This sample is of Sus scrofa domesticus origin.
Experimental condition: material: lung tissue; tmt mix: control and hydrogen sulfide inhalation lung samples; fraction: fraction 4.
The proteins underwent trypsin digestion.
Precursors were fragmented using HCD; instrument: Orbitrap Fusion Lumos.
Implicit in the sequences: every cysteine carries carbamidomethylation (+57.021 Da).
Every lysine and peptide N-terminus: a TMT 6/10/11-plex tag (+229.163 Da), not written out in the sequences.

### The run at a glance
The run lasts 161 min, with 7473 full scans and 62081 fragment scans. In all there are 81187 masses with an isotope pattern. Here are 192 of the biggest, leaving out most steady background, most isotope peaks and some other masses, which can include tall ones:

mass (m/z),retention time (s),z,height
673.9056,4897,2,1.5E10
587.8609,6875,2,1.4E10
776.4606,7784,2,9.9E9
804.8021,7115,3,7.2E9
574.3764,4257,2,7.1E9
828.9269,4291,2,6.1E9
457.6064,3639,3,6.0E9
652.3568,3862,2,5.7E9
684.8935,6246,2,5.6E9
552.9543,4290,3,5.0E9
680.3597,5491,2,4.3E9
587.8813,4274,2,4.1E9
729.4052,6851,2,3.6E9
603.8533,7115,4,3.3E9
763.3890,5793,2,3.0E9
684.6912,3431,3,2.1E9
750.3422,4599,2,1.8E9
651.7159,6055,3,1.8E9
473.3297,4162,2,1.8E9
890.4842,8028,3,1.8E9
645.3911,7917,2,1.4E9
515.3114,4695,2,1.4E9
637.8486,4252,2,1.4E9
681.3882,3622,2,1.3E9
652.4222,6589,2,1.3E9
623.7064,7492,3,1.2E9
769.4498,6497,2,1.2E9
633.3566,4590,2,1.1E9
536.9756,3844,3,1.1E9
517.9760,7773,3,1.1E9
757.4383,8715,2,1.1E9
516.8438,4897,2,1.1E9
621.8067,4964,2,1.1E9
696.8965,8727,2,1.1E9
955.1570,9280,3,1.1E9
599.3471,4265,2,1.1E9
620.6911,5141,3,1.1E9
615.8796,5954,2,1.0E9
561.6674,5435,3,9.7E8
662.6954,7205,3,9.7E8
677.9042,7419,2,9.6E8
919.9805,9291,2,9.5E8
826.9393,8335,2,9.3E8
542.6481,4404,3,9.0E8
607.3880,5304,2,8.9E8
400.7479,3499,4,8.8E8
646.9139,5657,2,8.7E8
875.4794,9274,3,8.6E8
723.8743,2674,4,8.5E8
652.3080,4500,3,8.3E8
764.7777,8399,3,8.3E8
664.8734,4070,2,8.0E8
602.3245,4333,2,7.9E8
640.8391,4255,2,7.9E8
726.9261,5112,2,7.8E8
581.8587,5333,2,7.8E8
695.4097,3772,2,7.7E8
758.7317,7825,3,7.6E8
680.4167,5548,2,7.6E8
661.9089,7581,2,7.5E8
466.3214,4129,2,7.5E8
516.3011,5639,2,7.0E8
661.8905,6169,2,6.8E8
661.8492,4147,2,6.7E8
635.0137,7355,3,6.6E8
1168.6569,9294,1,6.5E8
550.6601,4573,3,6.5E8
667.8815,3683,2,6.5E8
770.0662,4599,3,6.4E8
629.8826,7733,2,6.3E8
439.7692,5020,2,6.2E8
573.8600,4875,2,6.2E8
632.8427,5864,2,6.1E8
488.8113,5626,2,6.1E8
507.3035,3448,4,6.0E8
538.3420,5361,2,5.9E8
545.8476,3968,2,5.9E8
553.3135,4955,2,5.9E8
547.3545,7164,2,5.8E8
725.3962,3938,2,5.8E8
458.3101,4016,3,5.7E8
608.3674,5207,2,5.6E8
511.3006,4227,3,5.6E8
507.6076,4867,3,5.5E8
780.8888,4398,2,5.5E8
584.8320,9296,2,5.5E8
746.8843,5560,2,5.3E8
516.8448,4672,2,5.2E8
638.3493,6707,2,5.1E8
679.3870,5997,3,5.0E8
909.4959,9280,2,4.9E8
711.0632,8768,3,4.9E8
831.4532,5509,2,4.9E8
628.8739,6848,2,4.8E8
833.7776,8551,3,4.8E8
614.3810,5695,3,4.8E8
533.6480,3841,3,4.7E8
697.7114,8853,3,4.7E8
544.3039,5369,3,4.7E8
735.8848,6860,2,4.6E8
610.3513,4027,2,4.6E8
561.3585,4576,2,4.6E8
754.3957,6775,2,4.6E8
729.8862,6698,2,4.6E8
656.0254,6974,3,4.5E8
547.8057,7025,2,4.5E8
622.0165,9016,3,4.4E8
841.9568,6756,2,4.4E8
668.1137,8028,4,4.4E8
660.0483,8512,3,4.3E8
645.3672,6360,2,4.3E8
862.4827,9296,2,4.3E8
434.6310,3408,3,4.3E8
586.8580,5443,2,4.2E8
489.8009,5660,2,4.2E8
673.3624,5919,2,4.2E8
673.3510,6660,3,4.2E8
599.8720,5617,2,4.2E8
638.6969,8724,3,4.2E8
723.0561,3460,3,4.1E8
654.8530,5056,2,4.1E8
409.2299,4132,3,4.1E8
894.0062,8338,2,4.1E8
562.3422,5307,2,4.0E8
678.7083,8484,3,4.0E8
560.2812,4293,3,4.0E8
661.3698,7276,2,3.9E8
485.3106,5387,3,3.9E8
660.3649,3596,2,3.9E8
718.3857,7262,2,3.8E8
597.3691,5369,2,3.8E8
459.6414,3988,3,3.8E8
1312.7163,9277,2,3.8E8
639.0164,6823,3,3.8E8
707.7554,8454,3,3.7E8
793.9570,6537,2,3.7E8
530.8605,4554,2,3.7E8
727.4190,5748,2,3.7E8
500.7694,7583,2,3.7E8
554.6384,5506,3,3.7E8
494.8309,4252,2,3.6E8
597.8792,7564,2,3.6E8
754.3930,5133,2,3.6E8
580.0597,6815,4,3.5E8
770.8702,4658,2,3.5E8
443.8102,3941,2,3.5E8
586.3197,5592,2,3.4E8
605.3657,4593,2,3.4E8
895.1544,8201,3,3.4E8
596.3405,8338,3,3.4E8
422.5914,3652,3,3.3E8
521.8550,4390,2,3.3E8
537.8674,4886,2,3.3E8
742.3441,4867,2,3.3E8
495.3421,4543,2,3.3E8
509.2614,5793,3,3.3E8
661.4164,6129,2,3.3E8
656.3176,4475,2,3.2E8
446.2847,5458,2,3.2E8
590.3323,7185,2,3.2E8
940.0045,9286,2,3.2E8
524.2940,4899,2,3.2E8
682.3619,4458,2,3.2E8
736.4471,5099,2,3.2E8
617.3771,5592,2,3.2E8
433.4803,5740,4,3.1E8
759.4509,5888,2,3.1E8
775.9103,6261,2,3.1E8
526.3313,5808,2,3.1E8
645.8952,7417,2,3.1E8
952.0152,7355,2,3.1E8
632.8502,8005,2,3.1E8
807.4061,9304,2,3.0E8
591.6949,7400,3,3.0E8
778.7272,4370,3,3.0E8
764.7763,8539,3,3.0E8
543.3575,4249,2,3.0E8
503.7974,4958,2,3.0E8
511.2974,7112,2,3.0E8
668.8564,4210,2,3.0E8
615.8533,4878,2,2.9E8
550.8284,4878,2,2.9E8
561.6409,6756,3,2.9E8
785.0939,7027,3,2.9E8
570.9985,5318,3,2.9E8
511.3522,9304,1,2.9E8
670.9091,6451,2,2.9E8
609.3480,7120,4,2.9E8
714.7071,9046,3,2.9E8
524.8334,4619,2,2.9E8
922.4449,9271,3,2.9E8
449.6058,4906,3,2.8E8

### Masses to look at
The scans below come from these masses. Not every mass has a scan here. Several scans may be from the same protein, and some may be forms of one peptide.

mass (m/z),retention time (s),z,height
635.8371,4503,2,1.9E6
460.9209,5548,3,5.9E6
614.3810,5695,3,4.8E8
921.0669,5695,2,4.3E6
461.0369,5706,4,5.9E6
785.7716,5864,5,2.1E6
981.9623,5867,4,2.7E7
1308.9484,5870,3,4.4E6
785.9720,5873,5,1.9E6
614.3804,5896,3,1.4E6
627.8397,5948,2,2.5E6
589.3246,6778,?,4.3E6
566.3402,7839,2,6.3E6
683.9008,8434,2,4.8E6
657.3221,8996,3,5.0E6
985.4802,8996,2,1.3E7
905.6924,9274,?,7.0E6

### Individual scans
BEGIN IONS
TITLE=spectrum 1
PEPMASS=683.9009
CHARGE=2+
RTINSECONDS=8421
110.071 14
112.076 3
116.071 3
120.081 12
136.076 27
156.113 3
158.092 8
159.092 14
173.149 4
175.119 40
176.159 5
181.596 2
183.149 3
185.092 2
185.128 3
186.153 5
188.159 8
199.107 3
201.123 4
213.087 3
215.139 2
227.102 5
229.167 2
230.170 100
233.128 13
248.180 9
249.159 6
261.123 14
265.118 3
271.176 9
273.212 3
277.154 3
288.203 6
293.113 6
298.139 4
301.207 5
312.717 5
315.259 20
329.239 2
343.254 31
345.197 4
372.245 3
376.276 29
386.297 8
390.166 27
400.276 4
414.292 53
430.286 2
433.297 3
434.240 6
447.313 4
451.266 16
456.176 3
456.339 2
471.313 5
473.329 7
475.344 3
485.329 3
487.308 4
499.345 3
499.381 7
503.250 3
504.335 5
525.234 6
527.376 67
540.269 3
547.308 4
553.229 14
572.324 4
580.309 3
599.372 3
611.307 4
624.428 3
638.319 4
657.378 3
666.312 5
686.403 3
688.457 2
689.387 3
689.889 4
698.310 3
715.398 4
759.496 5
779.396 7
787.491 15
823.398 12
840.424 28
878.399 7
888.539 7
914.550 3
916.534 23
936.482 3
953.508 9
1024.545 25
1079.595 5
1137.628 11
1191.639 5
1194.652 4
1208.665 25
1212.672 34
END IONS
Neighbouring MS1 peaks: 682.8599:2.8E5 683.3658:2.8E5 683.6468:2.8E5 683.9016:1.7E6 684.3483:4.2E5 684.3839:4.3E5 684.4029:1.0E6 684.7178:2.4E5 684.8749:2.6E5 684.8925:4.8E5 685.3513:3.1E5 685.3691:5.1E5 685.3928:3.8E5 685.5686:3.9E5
Fragment annotation:
* 175.119 = y1+
* 288.203 = y2+
* 451.266 = y3+
* 580.309 = y4+
* 840.424 = y6+
* 953.508 = y7+
* 1024.545 = y8+
* 343.254 = b1+
* 414.292 = b2+
* 527.376 = b3+
* 624.428 = b4+
* 787.491 = b5+
* 916.534 = b6+
* 1079.595 = b7+
* 158.092 = y1-NH3+
* 271.176 = y2-NH3+
* 434.240 = y3-NH3+
* 823.398 = y6-NH3+
* 936.482 = y7-NH3+
* 315.259 = a1+
* 386.297 = a2+
* 499.381 = a3+
* 759.496 = a5+
* 888.539 = a6+
* 185.128 = int(AL)
* 233.128 = int(PY-CO)
* 249.159 = int(YL-CO)
* 261.123 = int(PY)
* 265.118 = int(YE-CO)
* 277.154 = int(YL)
* 293.113 = int(YE)
* 390.166 = int(PYE)
* 456.176 = int(YEY)
* 503.250 = int(LPYE)
* 553.229 = int(PYEY)
* 666.312 = int(PYEYL)
* 136.076 = imm Y
* 230.170 = tag ion
Putative IDs:
- LALPYEYLR (near certain, 99%)

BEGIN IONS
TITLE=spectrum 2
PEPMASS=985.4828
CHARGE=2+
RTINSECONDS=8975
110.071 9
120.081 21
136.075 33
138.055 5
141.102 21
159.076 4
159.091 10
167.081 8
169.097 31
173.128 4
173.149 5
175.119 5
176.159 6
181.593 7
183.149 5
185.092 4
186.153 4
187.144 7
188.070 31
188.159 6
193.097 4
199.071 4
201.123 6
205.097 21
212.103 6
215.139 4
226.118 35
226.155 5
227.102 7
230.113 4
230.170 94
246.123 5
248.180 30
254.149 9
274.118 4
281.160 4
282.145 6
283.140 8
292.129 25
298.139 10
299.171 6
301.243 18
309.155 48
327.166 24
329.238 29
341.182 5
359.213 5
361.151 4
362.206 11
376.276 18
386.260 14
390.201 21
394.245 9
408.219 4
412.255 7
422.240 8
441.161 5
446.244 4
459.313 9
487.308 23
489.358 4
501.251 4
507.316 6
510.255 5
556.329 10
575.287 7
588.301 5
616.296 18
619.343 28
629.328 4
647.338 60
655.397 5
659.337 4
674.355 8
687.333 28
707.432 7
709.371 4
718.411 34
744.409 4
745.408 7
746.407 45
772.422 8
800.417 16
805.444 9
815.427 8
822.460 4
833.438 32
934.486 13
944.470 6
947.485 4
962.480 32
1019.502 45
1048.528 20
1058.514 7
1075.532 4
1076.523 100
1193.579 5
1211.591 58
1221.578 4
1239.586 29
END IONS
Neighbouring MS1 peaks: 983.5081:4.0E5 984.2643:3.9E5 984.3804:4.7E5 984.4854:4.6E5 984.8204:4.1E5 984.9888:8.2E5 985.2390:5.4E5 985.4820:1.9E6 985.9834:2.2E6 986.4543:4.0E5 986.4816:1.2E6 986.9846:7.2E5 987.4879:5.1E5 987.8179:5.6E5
Fragment annotation:
* 205.097 = y1+
* 292.129 = y2+
* 329.238 = b1+
* 386.260 = b2+
* 487.308 = b3+
* 647.338 = b4+
* 746.407 = b5+
* 833.438 = b6+
* 962.480 = b7+
* 1019.502 = b8+
* 1076.523 = b9+
* 1239.586 = b10+
* 274.118 = y2-H2O+
* 629.328 = b4-H2O+
* 815.427 = b6-H2O+
* 944.470 = b7-H2O+
* 1058.514 = b9-H2O+
* 1221.578 = b10-H2O+
* 301.243 = a1+
* 459.313 = a3+
* 619.343 = a4+
* 718.411 = a5+
* 805.444 = a6+
* 934.486 = a7+
* 1048.528 = a9+
* 1211.591 = a10+
* 212.103 = int(AGT-H2O)
* 226.118 = int(PAG)
* 230.113 = int(AGT)
* 327.166 = int(PAGT)
* 361.151 = int(TCV)
* 136.075 = imm Y
* 159.091 = imm W
* 230.170 = tag ion
Putative IDs:
- VGTCVSEGGYPAGTLSW (near certain, 99%)

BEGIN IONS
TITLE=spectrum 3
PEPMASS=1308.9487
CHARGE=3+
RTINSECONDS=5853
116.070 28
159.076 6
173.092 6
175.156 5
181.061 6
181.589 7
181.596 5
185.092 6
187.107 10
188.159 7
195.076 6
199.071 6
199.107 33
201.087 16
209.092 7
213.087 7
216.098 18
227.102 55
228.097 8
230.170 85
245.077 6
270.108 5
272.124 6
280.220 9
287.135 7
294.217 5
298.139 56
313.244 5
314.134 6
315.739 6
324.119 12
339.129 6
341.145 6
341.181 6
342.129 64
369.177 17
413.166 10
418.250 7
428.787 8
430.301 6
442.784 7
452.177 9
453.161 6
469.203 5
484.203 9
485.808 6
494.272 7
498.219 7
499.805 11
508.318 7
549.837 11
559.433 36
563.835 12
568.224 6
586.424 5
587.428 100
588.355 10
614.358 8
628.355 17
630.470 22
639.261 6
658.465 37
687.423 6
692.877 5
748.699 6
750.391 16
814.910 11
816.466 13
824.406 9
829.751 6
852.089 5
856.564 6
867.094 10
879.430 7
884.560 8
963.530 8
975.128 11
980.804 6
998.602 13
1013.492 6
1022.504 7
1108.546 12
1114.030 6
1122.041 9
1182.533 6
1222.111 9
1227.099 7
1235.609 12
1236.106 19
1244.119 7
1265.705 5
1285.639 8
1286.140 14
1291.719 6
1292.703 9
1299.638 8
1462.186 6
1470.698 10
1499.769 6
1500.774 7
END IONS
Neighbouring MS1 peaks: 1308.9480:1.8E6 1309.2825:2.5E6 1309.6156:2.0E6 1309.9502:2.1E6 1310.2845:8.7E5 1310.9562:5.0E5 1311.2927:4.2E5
Fragment annotation:
* 116.070 = y1+
* 187.107 = y2+
* 587.428 = b1+
* 294.217 = b1++
* 658.465 = b2+
* 884.560 = b4+
* 442.784 = b4++
* 998.602 = b5+
* 499.805 = b5++
* 563.835 = b6++
* 628.355 = b7++
* 692.877 = b8++
* 1499.769 = b9+
* 750.391 = b9++
* 814.910 = b10++
* 879.430 = b11++
* 1122.041 = b15++
* 1235.609 = b17++
* 1299.638 = b18++
* 1013.492 = b13-NH3++
* 1227.099 = b17-NH3++
* 559.433 = a1+
* 630.470 = a2+
* 856.564 = a4+
* 216.098 = int(SAG)
* 272.124 = int(EAA)
* 287.135 = int(SAGA)
* 298.139 = int(APE)
* 324.119 = int(PED-H2O)
* 341.145 = int(PEN)
* 342.129 = int(PED)
* 369.177 = int(PEAA)
* 413.166 = int(DPEA)
* 469.203 = int(PENQ)
* 498.219 = int(PEAAE)
* 568.224 = int(PEDPE)
* 639.261 = int(PEDPEA)
* 230.170 = tag ion
* 1236.106 = b17++ isotope
* 1500.774 = b9+ isotope
Putative IDs:
- KAPENQEEDEEERAELNQPEDPEAAESSAGAP (very likely, 90%)

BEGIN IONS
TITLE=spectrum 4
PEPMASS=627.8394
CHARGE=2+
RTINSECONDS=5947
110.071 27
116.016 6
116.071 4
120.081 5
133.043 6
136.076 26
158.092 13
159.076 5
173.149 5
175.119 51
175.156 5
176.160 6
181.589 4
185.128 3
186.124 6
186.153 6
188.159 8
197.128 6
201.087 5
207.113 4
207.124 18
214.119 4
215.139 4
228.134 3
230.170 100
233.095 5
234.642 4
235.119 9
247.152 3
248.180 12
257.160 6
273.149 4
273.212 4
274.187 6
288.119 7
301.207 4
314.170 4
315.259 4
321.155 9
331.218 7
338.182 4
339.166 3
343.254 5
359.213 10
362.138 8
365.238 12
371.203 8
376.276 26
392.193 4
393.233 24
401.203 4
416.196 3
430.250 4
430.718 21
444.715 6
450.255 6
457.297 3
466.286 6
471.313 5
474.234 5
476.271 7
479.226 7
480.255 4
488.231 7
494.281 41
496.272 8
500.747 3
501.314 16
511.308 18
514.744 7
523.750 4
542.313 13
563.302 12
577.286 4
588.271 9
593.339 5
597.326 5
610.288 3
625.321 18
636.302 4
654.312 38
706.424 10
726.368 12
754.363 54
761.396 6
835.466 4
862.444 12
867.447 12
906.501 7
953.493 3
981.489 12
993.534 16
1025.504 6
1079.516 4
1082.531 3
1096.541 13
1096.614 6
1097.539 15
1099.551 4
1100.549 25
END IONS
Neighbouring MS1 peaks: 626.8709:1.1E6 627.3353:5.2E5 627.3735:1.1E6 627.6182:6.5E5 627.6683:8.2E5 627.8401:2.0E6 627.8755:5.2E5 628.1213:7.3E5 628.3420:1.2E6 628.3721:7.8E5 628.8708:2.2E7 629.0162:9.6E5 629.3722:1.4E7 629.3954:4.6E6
Fragment annotation:
* 175.119 = y1+
* 274.187 = y2+
* 501.314 = y4+
* 761.396 = y6+
* 862.444 = y7+
* 393.233 = b1+
* 494.281 = b2+
* 625.321 = b3+
* 754.363 = b4+
* 867.447 = b5+
* 981.489 = b6+
* 158.092 = y1-NH3+
* 257.160 = y2-NH3+
* 371.203 = y3-NH3+
* 476.271 = b2-H2O+
* 365.238 = a1+
* 466.286 = a2+
* 597.326 = a3+
* 726.368 = a4+
* 953.493 = a6+
* 362.138 = int(TME)
* 136.076 = imm Y
* 230.170 = tag ion
Putative IDs:
- YTMEINVR (near certain, 99%)

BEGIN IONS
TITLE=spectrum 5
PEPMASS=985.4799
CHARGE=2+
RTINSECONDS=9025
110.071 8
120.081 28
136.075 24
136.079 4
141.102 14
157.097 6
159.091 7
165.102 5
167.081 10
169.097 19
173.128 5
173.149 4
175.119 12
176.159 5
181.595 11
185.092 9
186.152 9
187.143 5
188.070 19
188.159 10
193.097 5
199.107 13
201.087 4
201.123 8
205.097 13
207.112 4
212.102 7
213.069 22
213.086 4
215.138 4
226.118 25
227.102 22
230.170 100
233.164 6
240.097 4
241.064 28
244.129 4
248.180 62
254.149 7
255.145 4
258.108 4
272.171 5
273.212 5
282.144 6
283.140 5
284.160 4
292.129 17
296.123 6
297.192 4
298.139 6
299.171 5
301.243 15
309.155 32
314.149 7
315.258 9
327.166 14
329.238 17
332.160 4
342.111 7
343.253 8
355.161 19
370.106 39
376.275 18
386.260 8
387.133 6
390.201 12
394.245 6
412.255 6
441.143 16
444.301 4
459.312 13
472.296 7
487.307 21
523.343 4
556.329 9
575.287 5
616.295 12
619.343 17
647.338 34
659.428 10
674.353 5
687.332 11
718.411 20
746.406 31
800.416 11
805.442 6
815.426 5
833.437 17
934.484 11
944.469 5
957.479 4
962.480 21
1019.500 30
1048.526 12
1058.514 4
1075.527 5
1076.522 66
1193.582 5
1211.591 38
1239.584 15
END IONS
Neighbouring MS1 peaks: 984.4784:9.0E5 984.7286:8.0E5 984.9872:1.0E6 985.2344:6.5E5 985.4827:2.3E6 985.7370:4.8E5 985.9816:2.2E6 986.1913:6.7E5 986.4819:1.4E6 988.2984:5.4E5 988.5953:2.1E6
Same precursor as scan 2. Shared peaks include scan 2's b5+, b6+, b7+, b8+, b9+, b10+, y1+ and y2+.
Fragment annotation:
* 205.097 = y1+
* 292.129 = y2+
* 329.238 = b1+
* 386.260 = b2+
* 487.307 = b3+
* 647.338 = b4+
* 746.406 = b5+
* 833.437 = b6+
* 962.480 = b7+
* 1019.500 = b8+
* 1076.522 = b9+
* 1239.584 = b10+
* 815.426 = b6-H2O+
* 944.469 = b7-H2O+
* 1058.514 = b9-H2O+
* 301.243 = a1+
* 459.312 = a3+
* 619.343 = a4+
* 718.411 = a5+
* 805.442 = a6+
* 934.484 = a7+
* 1048.526 = a9+
* 1211.591 = a10+
* 226.118 = int(PAG)
* 327.166 = int(PAGT)
* 332.160 = int(YPA)
* 136.075 = imm Y
* 159.091 = imm W
* 230.170 = tag ion
Putative IDs:
- VGTCVSEGGYPAGTLSW (near certain, 99%)

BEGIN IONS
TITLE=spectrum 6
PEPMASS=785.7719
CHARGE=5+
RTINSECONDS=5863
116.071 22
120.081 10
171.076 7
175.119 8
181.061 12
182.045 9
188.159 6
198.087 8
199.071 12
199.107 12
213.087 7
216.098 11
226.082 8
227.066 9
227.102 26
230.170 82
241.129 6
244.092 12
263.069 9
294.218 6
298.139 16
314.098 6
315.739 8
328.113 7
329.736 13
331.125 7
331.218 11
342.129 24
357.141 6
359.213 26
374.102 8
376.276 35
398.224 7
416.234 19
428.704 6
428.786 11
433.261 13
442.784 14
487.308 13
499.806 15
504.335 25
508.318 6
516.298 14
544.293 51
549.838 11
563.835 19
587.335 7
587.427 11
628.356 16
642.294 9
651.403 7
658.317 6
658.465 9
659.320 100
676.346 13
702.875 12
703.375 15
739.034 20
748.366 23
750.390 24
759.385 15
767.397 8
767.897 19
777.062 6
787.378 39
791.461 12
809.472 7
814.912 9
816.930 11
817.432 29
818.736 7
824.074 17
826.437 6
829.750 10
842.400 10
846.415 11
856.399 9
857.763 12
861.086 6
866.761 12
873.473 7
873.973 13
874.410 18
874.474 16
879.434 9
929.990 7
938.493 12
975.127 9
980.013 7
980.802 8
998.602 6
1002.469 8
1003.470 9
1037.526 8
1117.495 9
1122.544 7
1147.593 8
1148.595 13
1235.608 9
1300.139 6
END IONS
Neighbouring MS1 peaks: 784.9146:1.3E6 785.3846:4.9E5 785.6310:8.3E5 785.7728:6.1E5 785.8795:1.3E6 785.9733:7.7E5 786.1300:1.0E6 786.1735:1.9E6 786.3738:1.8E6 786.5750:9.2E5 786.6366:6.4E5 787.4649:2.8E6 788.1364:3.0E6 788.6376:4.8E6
Same neutral mass as scan 3, at another charge and at about the same time. Shared peaks include that scan's b5++, b6++, b7++, b9++, b10++, b11++, b17++ and y1+.
Fragment annotation:
* 116.071 = y1+
* 587.427 = b1+
* 294.218 = b1++
* 658.465 = b2+
* 329.736 = b2++
* 442.784 = b4++
* 998.602 = b5+
* 499.806 = b5++
* 563.835 = b6++
* 628.356 = b7++
* 750.390 = b9++
* 814.912 = b10++
* 879.434 = b11++
* 748.366 = b15+++
* 1235.608 = b17++
* 824.074 = b17+++
* 866.761 = b18+++
* 230.170 = tag ion
Putative IDs:
- KAPENQEEDEEERAELNQPEDPEAAESSAGAP (very likely, 90%)

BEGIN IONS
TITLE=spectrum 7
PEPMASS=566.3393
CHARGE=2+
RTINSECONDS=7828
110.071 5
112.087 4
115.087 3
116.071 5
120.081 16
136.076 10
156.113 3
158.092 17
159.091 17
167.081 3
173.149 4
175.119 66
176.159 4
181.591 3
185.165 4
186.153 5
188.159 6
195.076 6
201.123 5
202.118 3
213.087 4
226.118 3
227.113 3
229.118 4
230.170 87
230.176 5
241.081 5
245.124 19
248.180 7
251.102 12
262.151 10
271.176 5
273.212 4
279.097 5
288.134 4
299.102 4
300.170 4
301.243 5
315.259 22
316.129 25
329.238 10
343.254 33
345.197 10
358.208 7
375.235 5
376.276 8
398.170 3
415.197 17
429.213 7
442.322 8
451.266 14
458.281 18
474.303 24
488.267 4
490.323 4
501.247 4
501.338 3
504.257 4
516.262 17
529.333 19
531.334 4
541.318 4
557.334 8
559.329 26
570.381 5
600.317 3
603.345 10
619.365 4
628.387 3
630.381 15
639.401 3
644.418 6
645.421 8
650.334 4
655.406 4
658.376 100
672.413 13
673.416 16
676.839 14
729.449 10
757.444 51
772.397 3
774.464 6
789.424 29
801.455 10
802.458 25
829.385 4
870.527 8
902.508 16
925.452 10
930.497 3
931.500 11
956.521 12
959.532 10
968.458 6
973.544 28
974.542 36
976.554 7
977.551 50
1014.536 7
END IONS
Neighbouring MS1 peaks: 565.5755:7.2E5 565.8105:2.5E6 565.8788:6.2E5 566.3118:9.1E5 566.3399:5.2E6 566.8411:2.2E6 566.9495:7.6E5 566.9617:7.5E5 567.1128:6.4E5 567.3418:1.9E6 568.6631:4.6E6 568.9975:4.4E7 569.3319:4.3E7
Fragment annotation:
* 175.119 = y1+
* 262.151 = y2+
* 375.235 = y3+
* 474.303 = y4+
* 603.345 = y5+
* 789.424 = y6+
* 343.254 = b1+
* 529.333 = b2+
* 658.376 = b3+
* 757.444 = b4+
* 870.527 = b5+
* 158.092 = y1-NH3+
* 245.124 = y2-NH3+
* 358.208 = y3-NH3+
* 772.397 = y6-NH3+
* 315.259 = a1+
* 501.338 = a2+
* 630.381 = a3+
* 729.449 = a4+
* 557.334 = prec-H2O++
* 415.197 = int(WEV)
* 112.087 = imm R-NH3
* 159.091 = imm W
* 230.170 = tag ion
Putative IDs:
- LWEVISR (near certain, 99%)

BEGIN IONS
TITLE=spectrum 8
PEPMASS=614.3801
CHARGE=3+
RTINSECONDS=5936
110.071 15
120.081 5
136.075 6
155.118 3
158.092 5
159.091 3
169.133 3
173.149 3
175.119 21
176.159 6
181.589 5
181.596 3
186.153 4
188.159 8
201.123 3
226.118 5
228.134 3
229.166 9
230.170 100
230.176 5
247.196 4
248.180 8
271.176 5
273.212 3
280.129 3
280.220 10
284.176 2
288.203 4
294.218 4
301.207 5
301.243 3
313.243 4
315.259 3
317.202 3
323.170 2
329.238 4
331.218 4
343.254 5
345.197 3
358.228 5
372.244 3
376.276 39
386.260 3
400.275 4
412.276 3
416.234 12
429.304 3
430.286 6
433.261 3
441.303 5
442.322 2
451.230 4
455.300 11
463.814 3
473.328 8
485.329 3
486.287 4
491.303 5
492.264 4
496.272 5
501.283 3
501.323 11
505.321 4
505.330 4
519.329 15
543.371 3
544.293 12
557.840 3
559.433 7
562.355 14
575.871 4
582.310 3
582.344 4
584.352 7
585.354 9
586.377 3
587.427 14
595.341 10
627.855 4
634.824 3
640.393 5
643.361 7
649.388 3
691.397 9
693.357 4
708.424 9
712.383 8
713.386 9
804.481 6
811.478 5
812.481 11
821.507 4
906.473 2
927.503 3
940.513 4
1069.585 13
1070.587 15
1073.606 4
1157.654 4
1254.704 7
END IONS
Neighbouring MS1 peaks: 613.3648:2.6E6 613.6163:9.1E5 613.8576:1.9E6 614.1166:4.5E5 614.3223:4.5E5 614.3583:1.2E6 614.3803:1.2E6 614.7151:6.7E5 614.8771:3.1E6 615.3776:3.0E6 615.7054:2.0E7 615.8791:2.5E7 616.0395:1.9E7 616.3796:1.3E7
Fragment annotation:
* 376.276 = y1+
* 562.355 = y2+
* 691.397 = y3+
* 804.481 = y4+
* 1157.654 = y7+
* 1254.704 = y8+
* 627.855 = y8++
* 587.427 = b1+
* 294.218 = b1++
* 455.300 = b4++
* 519.329 = b5++
* 575.871 = b6++
* 640.393 = b7++
* 559.433 = a1+
* 323.170 = int(PPQ)
* 451.230 = int(PPQQ)
* 693.357 = int(PPQQLE)
* 159.091 = imm W
* 230.170 = tag ion
Putative IDs:
- KPPQQLEWK (near certain, 99%)

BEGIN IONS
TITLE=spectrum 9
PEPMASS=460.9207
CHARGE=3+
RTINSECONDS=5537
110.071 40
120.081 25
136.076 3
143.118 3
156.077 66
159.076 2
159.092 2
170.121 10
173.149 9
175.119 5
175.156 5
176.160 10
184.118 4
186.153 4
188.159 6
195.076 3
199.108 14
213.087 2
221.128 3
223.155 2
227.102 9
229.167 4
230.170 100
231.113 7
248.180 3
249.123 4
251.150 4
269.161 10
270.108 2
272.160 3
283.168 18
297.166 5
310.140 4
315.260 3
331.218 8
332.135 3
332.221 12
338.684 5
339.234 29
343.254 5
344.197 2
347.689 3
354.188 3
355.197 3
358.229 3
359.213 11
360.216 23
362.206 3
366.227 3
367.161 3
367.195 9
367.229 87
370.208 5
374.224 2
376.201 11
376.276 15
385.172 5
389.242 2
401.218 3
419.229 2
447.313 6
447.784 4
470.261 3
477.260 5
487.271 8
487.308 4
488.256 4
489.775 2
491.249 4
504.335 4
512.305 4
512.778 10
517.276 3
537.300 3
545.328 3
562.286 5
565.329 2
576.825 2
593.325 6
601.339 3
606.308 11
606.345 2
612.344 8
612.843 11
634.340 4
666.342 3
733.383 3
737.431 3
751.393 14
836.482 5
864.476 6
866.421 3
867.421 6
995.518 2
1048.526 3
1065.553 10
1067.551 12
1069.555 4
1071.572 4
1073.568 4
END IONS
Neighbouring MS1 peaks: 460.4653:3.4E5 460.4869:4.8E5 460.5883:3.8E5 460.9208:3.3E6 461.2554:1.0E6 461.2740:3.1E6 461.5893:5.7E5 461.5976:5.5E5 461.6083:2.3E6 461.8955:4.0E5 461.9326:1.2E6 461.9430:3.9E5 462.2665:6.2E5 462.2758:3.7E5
Fragment annotation:
* 156.077 = y1+
* 269.161 = y2+
* 370.208 = y3+
* 517.276 = y4+
* 344.197 = y6++
* 367.229 = b1+
* 184.118 = b1++
* 593.325 = b3+
* 297.166 = b3++
* 347.689 = b4++
* 751.393 = b5+
* 376.201 = b5++
* 864.476 = b6+
* 251.150 = y2-H2O+
* 338.684 = b4-H2O++
* 733.383 = b5-H2O+
* 367.195 = b5-H2O++
* 339.234 = a1+
* 565.329 = a3+
* 836.482 = a6+
* 159.076 = int(TG)
* 199.108 = int(PE-CO)
* 221.128 = int(FT-CO)
* 227.102 = int(PE)
* 231.113 = int(FT-H2O)
* 249.123 = int(FT)
* 272.160 = int(TGL)
* 362.206 = int(LFT)
* 385.172 = int(PETG)
* 419.229 = int(TGLF)
* 110.071 = imm H
* 120.081 = imm F
* 230.170 = tag ion
Putative IDs:
- HPETGLFTLH (near certain, 99%)

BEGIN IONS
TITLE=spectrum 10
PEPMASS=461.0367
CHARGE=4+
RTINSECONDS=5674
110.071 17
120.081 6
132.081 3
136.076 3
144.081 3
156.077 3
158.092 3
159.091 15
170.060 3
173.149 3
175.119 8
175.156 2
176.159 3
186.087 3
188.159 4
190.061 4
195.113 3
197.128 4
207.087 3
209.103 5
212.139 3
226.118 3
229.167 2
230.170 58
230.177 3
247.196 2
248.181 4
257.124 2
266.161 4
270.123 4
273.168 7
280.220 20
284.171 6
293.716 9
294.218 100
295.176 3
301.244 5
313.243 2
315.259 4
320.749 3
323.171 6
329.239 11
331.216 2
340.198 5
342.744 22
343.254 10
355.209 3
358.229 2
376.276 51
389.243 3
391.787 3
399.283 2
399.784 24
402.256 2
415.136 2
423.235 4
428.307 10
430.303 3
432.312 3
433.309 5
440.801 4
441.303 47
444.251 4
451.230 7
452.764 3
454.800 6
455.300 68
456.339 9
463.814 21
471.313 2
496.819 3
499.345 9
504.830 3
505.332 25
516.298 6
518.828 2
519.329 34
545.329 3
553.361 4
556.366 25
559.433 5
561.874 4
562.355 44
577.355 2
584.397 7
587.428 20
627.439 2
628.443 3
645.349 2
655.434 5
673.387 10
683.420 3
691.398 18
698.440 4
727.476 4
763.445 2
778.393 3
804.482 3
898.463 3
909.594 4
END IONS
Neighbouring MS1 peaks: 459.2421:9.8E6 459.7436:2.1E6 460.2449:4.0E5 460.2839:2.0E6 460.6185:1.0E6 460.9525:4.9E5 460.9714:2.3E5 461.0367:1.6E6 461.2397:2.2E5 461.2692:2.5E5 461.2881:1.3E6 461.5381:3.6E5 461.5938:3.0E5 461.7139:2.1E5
Same neutral mass as scan 8, in a different charge state, but 4 min earlier. Recurring here: scan 8's b1+, b1++, b4++, b5++, y1+, y2+, y3+ and y4+.
Fragment annotation:
* 376.276 = y1+
* 562.355 = y2+
* 691.398 = y3+
* 804.482 = y4+
* 587.428 = b1+
* 294.218 = b1++
* 342.744 = b2++
* 909.594 = b4+
* 455.300 = b4++
* 519.329 = b5++
* 545.329 = y2-NH3+
* 273.168 = y2-NH3++
* 673.387 = y3-H2O+
* 559.433 = a1+
* 195.113 = int(PP)
* 226.118 = int(PQ)
* 257.124 = int(QQ)
* 323.171 = int(PPQ)
* 451.230 = int(PPQQ)
* 159.091 = imm W
* 230.170 = tag ion
Putative IDs:
- KPPQQLEWK (near certain, 99%)

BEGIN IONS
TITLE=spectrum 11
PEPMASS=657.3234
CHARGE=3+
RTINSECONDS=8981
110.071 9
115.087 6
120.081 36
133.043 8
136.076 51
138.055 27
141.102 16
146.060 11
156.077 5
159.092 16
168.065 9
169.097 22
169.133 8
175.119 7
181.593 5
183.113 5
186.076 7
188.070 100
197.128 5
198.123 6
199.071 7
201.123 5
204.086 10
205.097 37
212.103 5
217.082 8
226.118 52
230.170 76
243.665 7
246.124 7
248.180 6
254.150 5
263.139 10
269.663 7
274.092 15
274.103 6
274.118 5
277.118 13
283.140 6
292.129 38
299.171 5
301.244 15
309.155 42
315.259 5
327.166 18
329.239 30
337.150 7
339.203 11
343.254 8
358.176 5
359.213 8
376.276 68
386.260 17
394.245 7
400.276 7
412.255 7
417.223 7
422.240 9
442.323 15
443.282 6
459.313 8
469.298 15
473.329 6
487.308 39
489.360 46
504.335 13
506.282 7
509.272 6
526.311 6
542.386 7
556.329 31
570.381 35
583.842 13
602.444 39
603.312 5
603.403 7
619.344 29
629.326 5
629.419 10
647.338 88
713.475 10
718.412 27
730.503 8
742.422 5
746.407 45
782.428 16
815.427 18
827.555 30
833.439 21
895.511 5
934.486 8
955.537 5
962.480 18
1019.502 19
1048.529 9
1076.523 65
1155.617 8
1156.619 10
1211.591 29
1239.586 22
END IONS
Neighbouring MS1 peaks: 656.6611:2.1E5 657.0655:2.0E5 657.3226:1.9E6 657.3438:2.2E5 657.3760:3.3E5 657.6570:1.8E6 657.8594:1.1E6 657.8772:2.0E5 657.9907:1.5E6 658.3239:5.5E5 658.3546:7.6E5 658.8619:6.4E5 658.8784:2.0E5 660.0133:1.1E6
The same neutral mass as scan 2, in a different charge state and at about the same time. The peaks in common include scan 2's b5+, b6+, b7+, b8+, b9+, b10+, y1+ and y2+.
Fragment annotation:
* 205.097 = y1+
* 292.129 = y2+
* 329.239 = b1+
* 386.260 = b2+
* 487.308 = b3+
* 647.338 = b4+
* 746.407 = b5+
* 833.439 = b6+
* 962.480 = b7+
* 1019.502 = b8+
* 1076.523 = b9+
* 1239.586 = b10+
* 274.118 = y2-H2O+
* 469.298 = b3-H2O+
* 629.326 = b4-H2O+
* 815.427 = b6-H2O+
* 301.244 = a1+
* 459.313 = a3+
* 619.344 = a4+
* 718.412 = a5+
* 934.486 = a7+
* 1048.529 = a9+
* 1211.591 = a10+
* 226.118 = int(PAG)
* 274.103 = int(SEG)
* 327.166 = int(PAGT)
* 133.043 = imm C(cam)
* 136.076 = imm Y
* 159.092 = imm W
* 230.170 = tag ion
Putative IDs:
- VGTCVSEGGYPAGTLSW (near certain, 99%)

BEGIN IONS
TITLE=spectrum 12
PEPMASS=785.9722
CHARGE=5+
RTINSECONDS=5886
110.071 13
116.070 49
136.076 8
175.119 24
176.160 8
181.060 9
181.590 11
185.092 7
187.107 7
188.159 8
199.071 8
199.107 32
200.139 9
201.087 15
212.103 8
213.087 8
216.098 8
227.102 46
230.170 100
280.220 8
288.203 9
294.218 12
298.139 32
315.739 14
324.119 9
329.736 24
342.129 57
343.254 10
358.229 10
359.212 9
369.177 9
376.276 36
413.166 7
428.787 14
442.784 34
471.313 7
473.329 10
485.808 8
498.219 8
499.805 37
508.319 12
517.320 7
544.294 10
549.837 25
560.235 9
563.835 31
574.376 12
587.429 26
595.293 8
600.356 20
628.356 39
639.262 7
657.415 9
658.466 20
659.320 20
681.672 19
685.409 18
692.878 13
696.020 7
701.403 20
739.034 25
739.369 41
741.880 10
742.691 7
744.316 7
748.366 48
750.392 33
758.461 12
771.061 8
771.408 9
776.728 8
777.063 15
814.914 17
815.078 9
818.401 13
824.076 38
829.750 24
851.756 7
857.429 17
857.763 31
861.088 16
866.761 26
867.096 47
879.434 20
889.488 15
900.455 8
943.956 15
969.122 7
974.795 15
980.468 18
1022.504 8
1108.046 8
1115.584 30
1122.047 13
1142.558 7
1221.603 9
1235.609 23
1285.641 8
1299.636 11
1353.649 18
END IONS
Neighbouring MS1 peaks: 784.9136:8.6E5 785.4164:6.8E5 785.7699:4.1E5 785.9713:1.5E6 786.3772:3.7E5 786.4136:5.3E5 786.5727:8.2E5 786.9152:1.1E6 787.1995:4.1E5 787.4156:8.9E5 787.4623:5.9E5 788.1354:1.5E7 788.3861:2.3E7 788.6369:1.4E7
Fragment annotation:
* 116.070 = y1+
* 187.107 = y2+
* 587.429 = b1+
* 294.218 = b1++
* 658.466 = b2+
* 329.736 = b2++
* 442.784 = b4++
* 499.805 = b5++
* 563.835 = b6++
* 628.356 = b7++
* 692.878 = b8++
* 750.392 = b9++
* 814.914 = b10++
* 879.434 = b11++
* 943.956 = b12++
* 681.672 = b13+++
* 1122.047 = b15++
* 748.366 = b15+++
* 1235.609 = b17++
* 824.076 = b17+++
* 1299.636 = b18++
* 866.761 = b18+++
* 980.468 = b21+++
* 741.880 = b9-NH3++
* 216.098 = int(SAG)
* 298.139 = int(APE)
* 324.119 = int(PED-H2O)
* 342.129 = int(PED)
* 369.177 = int(PEAA)
* 413.166 = int(DPEA)
* 498.219 = int(PEAAE)
* 639.262 = int(PEDPEA)
* 230.170 = tag ion
* 867.096 = b18+++ isotope
Putative IDs:
- KAPENQEEDEEERAELNQPEDPEAAESSAGAP picked at isotope +1 (near certain, 99%)

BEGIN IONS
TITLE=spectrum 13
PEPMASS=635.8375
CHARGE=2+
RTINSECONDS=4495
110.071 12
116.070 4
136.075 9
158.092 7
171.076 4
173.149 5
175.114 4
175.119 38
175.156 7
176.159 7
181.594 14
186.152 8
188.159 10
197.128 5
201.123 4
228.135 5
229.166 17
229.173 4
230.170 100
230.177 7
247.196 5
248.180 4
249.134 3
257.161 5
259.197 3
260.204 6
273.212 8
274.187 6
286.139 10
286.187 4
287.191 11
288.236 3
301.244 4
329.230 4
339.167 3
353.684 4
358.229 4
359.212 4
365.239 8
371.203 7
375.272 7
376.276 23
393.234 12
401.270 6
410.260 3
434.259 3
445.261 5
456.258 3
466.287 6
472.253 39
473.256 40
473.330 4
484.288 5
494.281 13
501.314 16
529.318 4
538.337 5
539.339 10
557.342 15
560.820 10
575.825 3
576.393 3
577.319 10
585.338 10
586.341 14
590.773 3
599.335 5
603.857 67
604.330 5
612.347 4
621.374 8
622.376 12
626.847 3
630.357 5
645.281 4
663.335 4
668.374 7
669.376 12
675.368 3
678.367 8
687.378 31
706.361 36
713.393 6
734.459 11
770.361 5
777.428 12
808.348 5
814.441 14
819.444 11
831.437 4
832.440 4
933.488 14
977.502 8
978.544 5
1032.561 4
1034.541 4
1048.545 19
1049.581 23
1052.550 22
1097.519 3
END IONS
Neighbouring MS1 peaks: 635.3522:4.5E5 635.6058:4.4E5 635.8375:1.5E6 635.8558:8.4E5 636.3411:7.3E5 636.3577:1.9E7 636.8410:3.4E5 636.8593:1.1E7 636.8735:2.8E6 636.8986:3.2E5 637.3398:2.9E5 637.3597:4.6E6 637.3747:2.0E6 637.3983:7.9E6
Against scan 4, the neutral mass is about 16.00 Da heavier. The peaks in common include scan 4's b1+, b2+, y1+, y2+ and y4+. Shifted by that mass: scan 4's b4+ to 770.361.
Fragment annotation:
* 175.119 = y1+
* 274.187 = y2+
* 501.314 = y4+
* 630.357 = y5+
* 393.234 = b1+
* 494.281 = b2+
* 770.361 = b4+
* 158.092 = y1-NH3+
* 257.161 = y2-NH3+
* 371.203 = y3-NH3+
* 484.288 = y4-NH3+
* 612.347 = y5-H2O+
* 713.393 = y6-CH4SO+
* 814.441 = y7-CH4SO+
* 577.319 = b3-CH4SO+
* 706.361 = b4-CH4SO+
* 819.444 = b5-CH4SO+
* 933.488 = b6-CH4SO+
* 1032.561 = b7-CH4SO+
* 365.239 = a1+
* 466.287 = a2+
* 136.075 = imm Y
* 230.170 = tag ion
Putative IDs:
- YTM[+15.9949]EINVR (very likely, 90%)

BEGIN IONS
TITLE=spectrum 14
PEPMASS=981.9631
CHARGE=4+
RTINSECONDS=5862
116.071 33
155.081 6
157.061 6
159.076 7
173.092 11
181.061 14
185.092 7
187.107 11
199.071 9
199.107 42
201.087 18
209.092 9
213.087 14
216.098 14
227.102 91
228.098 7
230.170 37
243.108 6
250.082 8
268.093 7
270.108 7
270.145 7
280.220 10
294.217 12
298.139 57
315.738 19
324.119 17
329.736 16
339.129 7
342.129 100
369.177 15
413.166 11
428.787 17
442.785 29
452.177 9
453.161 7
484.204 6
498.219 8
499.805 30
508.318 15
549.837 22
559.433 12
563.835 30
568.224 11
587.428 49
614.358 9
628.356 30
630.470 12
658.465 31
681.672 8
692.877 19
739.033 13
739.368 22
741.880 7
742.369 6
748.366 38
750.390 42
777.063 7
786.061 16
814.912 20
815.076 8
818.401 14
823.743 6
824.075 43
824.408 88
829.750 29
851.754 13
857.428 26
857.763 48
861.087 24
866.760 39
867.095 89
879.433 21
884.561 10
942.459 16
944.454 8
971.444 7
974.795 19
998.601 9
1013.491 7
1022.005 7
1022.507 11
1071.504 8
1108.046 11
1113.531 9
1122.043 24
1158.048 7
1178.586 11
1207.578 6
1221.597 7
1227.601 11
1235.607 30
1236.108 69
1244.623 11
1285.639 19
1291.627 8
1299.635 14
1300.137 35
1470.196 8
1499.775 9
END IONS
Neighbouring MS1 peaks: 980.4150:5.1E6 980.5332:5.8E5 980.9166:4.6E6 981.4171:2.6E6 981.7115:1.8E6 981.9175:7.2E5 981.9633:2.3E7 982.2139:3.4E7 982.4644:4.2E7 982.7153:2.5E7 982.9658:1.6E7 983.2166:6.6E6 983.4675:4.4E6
Same neutral mass as scan 6, in a different charge state and at about the same time. Recurring here: scan 6's b9++, b10++, b11++, b15+++, b17++, b17+++, b18+++ and y1+.
Fragment annotation:
* 116.071 = y1+
* 187.107 = y2+
* 587.428 = b1+
* 294.217 = b1++
* 658.465 = b2+
* 329.736 = b2++
* 884.561 = b4+
* 442.785 = b4++
* 998.601 = b5+
* 499.805 = b5++
* 563.835 = b6++
* 628.356 = b7++
* 692.877 = b8++
* 1499.775 = b9+
* 750.390 = b9++
* 814.912 = b10++
* 879.433 = b11++
* 1022.005 = b13++
* 681.672 = b13+++
* 1122.043 = b15++
* 748.366 = b15+++
* 1178.586 = b16++
* 786.061 = b16+++
* 1235.607 = b17++
* 824.075 = b17+++
* 1299.635 = b18++
* 866.760 = b18+++
* 1470.196 = b21++
* 741.880 = b9-NH3++
* 1013.491 = b13-NH3++
* 1113.531 = b15-NH3++
* 559.433 = a1+
* 630.470 = a2+
* 216.098 = int(SAG)
* 298.139 = int(APE)
* 324.119 = int(PED-H2O)
* 342.129 = int(PED)
* 369.177 = int(PEAA)
* 413.166 = int(DPEA)
* 498.219 = int(PEAAE)
* 568.224 = int(PEDPE)
* 230.170 = tag ion
* 824.408 = b17+++ isotope
* 867.095 = b18+++ isotope
* 1022.507 = b13++ isotope
* 1236.108 = b17++ isotope
* 1300.137 = b18++ isotope
Putative IDs:
- KAPENQEEDEEERAELNQPEDPEAAESSAGAP (near certain, 99%)

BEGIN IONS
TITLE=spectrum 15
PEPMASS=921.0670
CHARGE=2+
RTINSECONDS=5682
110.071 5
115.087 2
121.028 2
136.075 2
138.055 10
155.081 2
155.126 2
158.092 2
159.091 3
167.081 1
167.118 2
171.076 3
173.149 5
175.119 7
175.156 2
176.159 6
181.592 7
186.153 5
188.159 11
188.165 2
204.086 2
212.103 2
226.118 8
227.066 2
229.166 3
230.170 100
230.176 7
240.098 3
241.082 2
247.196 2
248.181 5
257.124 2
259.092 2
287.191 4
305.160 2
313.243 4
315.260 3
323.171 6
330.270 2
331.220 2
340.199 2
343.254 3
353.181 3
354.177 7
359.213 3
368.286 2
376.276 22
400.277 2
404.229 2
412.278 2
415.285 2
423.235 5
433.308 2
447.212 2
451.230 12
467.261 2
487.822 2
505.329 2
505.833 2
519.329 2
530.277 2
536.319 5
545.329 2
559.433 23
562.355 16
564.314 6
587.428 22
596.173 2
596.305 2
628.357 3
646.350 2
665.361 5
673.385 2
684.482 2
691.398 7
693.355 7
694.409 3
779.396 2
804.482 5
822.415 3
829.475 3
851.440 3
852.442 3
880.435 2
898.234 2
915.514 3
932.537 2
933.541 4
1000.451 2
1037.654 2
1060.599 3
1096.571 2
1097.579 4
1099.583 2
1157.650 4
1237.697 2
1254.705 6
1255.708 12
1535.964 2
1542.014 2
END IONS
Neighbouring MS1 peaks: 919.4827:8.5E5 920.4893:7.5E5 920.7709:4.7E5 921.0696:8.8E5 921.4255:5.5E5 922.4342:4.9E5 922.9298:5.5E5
The same neutral mass as scan 8, in a different charge state, but 4 min earlier. Shared peaks include that scan's b1+, b5++, y1+, y2+, y3+, y4+, y7+ and y8+.
Fragment annotation:
* 376.276 = y1+
* 562.355 = y2+
* 691.398 = y3+
* 804.482 = y4+
* 932.537 = y5+
* 1060.599 = y6+
* 1157.650 = y7+
* 1254.705 = y8+
* 587.428 = b1+
* 684.482 = b2+
* 1037.654 = b5+
* 519.329 = b5++
* 545.329 = y2-NH3+
* 673.385 = y3-H2O+
* 915.514 = y5-NH3+
* 559.433 = a1+
* 323.171 = int(PPQ)
* 354.177 = int(PQQ)
* 451.230 = int(PPQQ)
* 467.261 = int(PQQL)
* 564.314 = int(PPQQL)
* 596.305 = int(PQQLE)
* 693.355 = int(PPQQLE)
* 159.091 = imm W
* 230.170 = tag ion
Putative IDs:
- KPPQQLEWK (near certain, 99%)

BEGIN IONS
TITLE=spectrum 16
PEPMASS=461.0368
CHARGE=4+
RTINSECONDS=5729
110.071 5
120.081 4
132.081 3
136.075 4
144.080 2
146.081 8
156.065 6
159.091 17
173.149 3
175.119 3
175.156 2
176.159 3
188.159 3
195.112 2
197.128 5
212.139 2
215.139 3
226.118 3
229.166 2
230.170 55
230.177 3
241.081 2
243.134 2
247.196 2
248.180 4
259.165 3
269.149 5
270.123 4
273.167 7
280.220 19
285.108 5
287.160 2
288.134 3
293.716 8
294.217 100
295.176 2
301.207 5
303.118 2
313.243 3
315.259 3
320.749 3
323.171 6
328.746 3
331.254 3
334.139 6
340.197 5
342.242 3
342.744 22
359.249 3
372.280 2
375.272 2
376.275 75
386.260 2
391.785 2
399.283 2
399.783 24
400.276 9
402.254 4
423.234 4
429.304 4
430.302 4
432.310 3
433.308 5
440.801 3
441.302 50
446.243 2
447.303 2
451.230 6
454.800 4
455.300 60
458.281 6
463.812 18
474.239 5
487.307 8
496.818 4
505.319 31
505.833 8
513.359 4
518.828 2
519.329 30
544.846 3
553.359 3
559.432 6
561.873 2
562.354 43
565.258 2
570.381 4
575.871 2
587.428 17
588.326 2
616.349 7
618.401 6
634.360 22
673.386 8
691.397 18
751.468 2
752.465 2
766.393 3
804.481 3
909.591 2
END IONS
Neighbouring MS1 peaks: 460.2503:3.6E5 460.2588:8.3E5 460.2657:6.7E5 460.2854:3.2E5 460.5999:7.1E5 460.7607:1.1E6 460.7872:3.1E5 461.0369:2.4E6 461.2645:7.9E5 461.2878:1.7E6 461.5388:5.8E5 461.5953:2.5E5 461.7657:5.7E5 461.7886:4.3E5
The same neutral mass as scan 8, in a different charge state, but 3 min earlier. Recurring here: that scan's b1++, b4++, b5++, b6++, y1+, y2+, y3+ and y4+.
Fragment annotation:
* 376.275 = y1+
* 562.354 = y2+
* 691.397 = y3+
* 804.481 = y4+
* 587.428 = b1+
* 294.217 = b1++
* 342.744 = b2++
* 909.591 = b4+
* 455.300 = b4++
* 519.329 = b5++
* 575.871 = b6++
* 359.249 = y1-NH3+
* 273.167 = y2-NH3++
* 673.386 = y3-H2O+
* 559.432 = a1+
* 195.112 = int(PP)
* 215.139 = int(LE-CO)
* 226.118 = int(PQ)
* 243.134 = int(LE)
* 323.171 = int(PPQ)
* 451.230 = int(PPQQ)
* 159.091 = imm W
* 230.170 = tag ion
Putative IDs:
- KPPQQLEWK (near certain, 99%)

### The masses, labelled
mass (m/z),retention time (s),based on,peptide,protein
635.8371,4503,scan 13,YTM[+15.9949]EINVR,ALOX15
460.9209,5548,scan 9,HPETGLFTLH,AGER
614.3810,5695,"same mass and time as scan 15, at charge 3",KPPQQLEWK,AGER
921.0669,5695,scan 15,KPPQQLEWK,AGER
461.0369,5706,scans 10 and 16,KPPQQLEWK,AGER
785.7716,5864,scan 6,KAPENQEEDEEERAELNQPEDPEAAESSAGAP,AGER
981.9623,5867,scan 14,KAPENQEEDEEERAELNQPEDPEAAESSAGAP,AGER
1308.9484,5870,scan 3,KAPENQEEDEEERAELNQPEDPEAAESSAGAP,AGER
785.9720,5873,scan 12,KAPENQEEDEEERAELNQPEDPEAAESSAGAP picked at isotope +1,AGER
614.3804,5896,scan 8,KPPQQLEWK,AGER
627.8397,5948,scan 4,YTMEINVR,ALOX15
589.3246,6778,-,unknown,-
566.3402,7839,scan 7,LWEVISR,ALOX15
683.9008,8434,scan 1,LALPYEYLR,ALOX15
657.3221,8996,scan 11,VGTCVSEGGYPAGTLSW,AGER
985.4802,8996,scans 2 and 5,VGTCVSEGGYPAGTLSW,AGER
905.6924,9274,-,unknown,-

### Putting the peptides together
- Scans 1, 4, 7 and 13: 3 peptides of Polyunsaturated fatty acid lipoxygenase ALOX15 (ALOX15, P16469). These scans cover residues 396-403, 468-474 and 645-653 of its 663 residues.
- Scans 2, 3, 5, 6, 8, 9, 10, 11, 12, 14, 15 and 16: 4 peptides of Advanced glycosylation end product-specific receptor (AGER, F6PXJ4). These scans cover residues 127-135, 223-239, 262-271 and 456-487 of its 487 residues.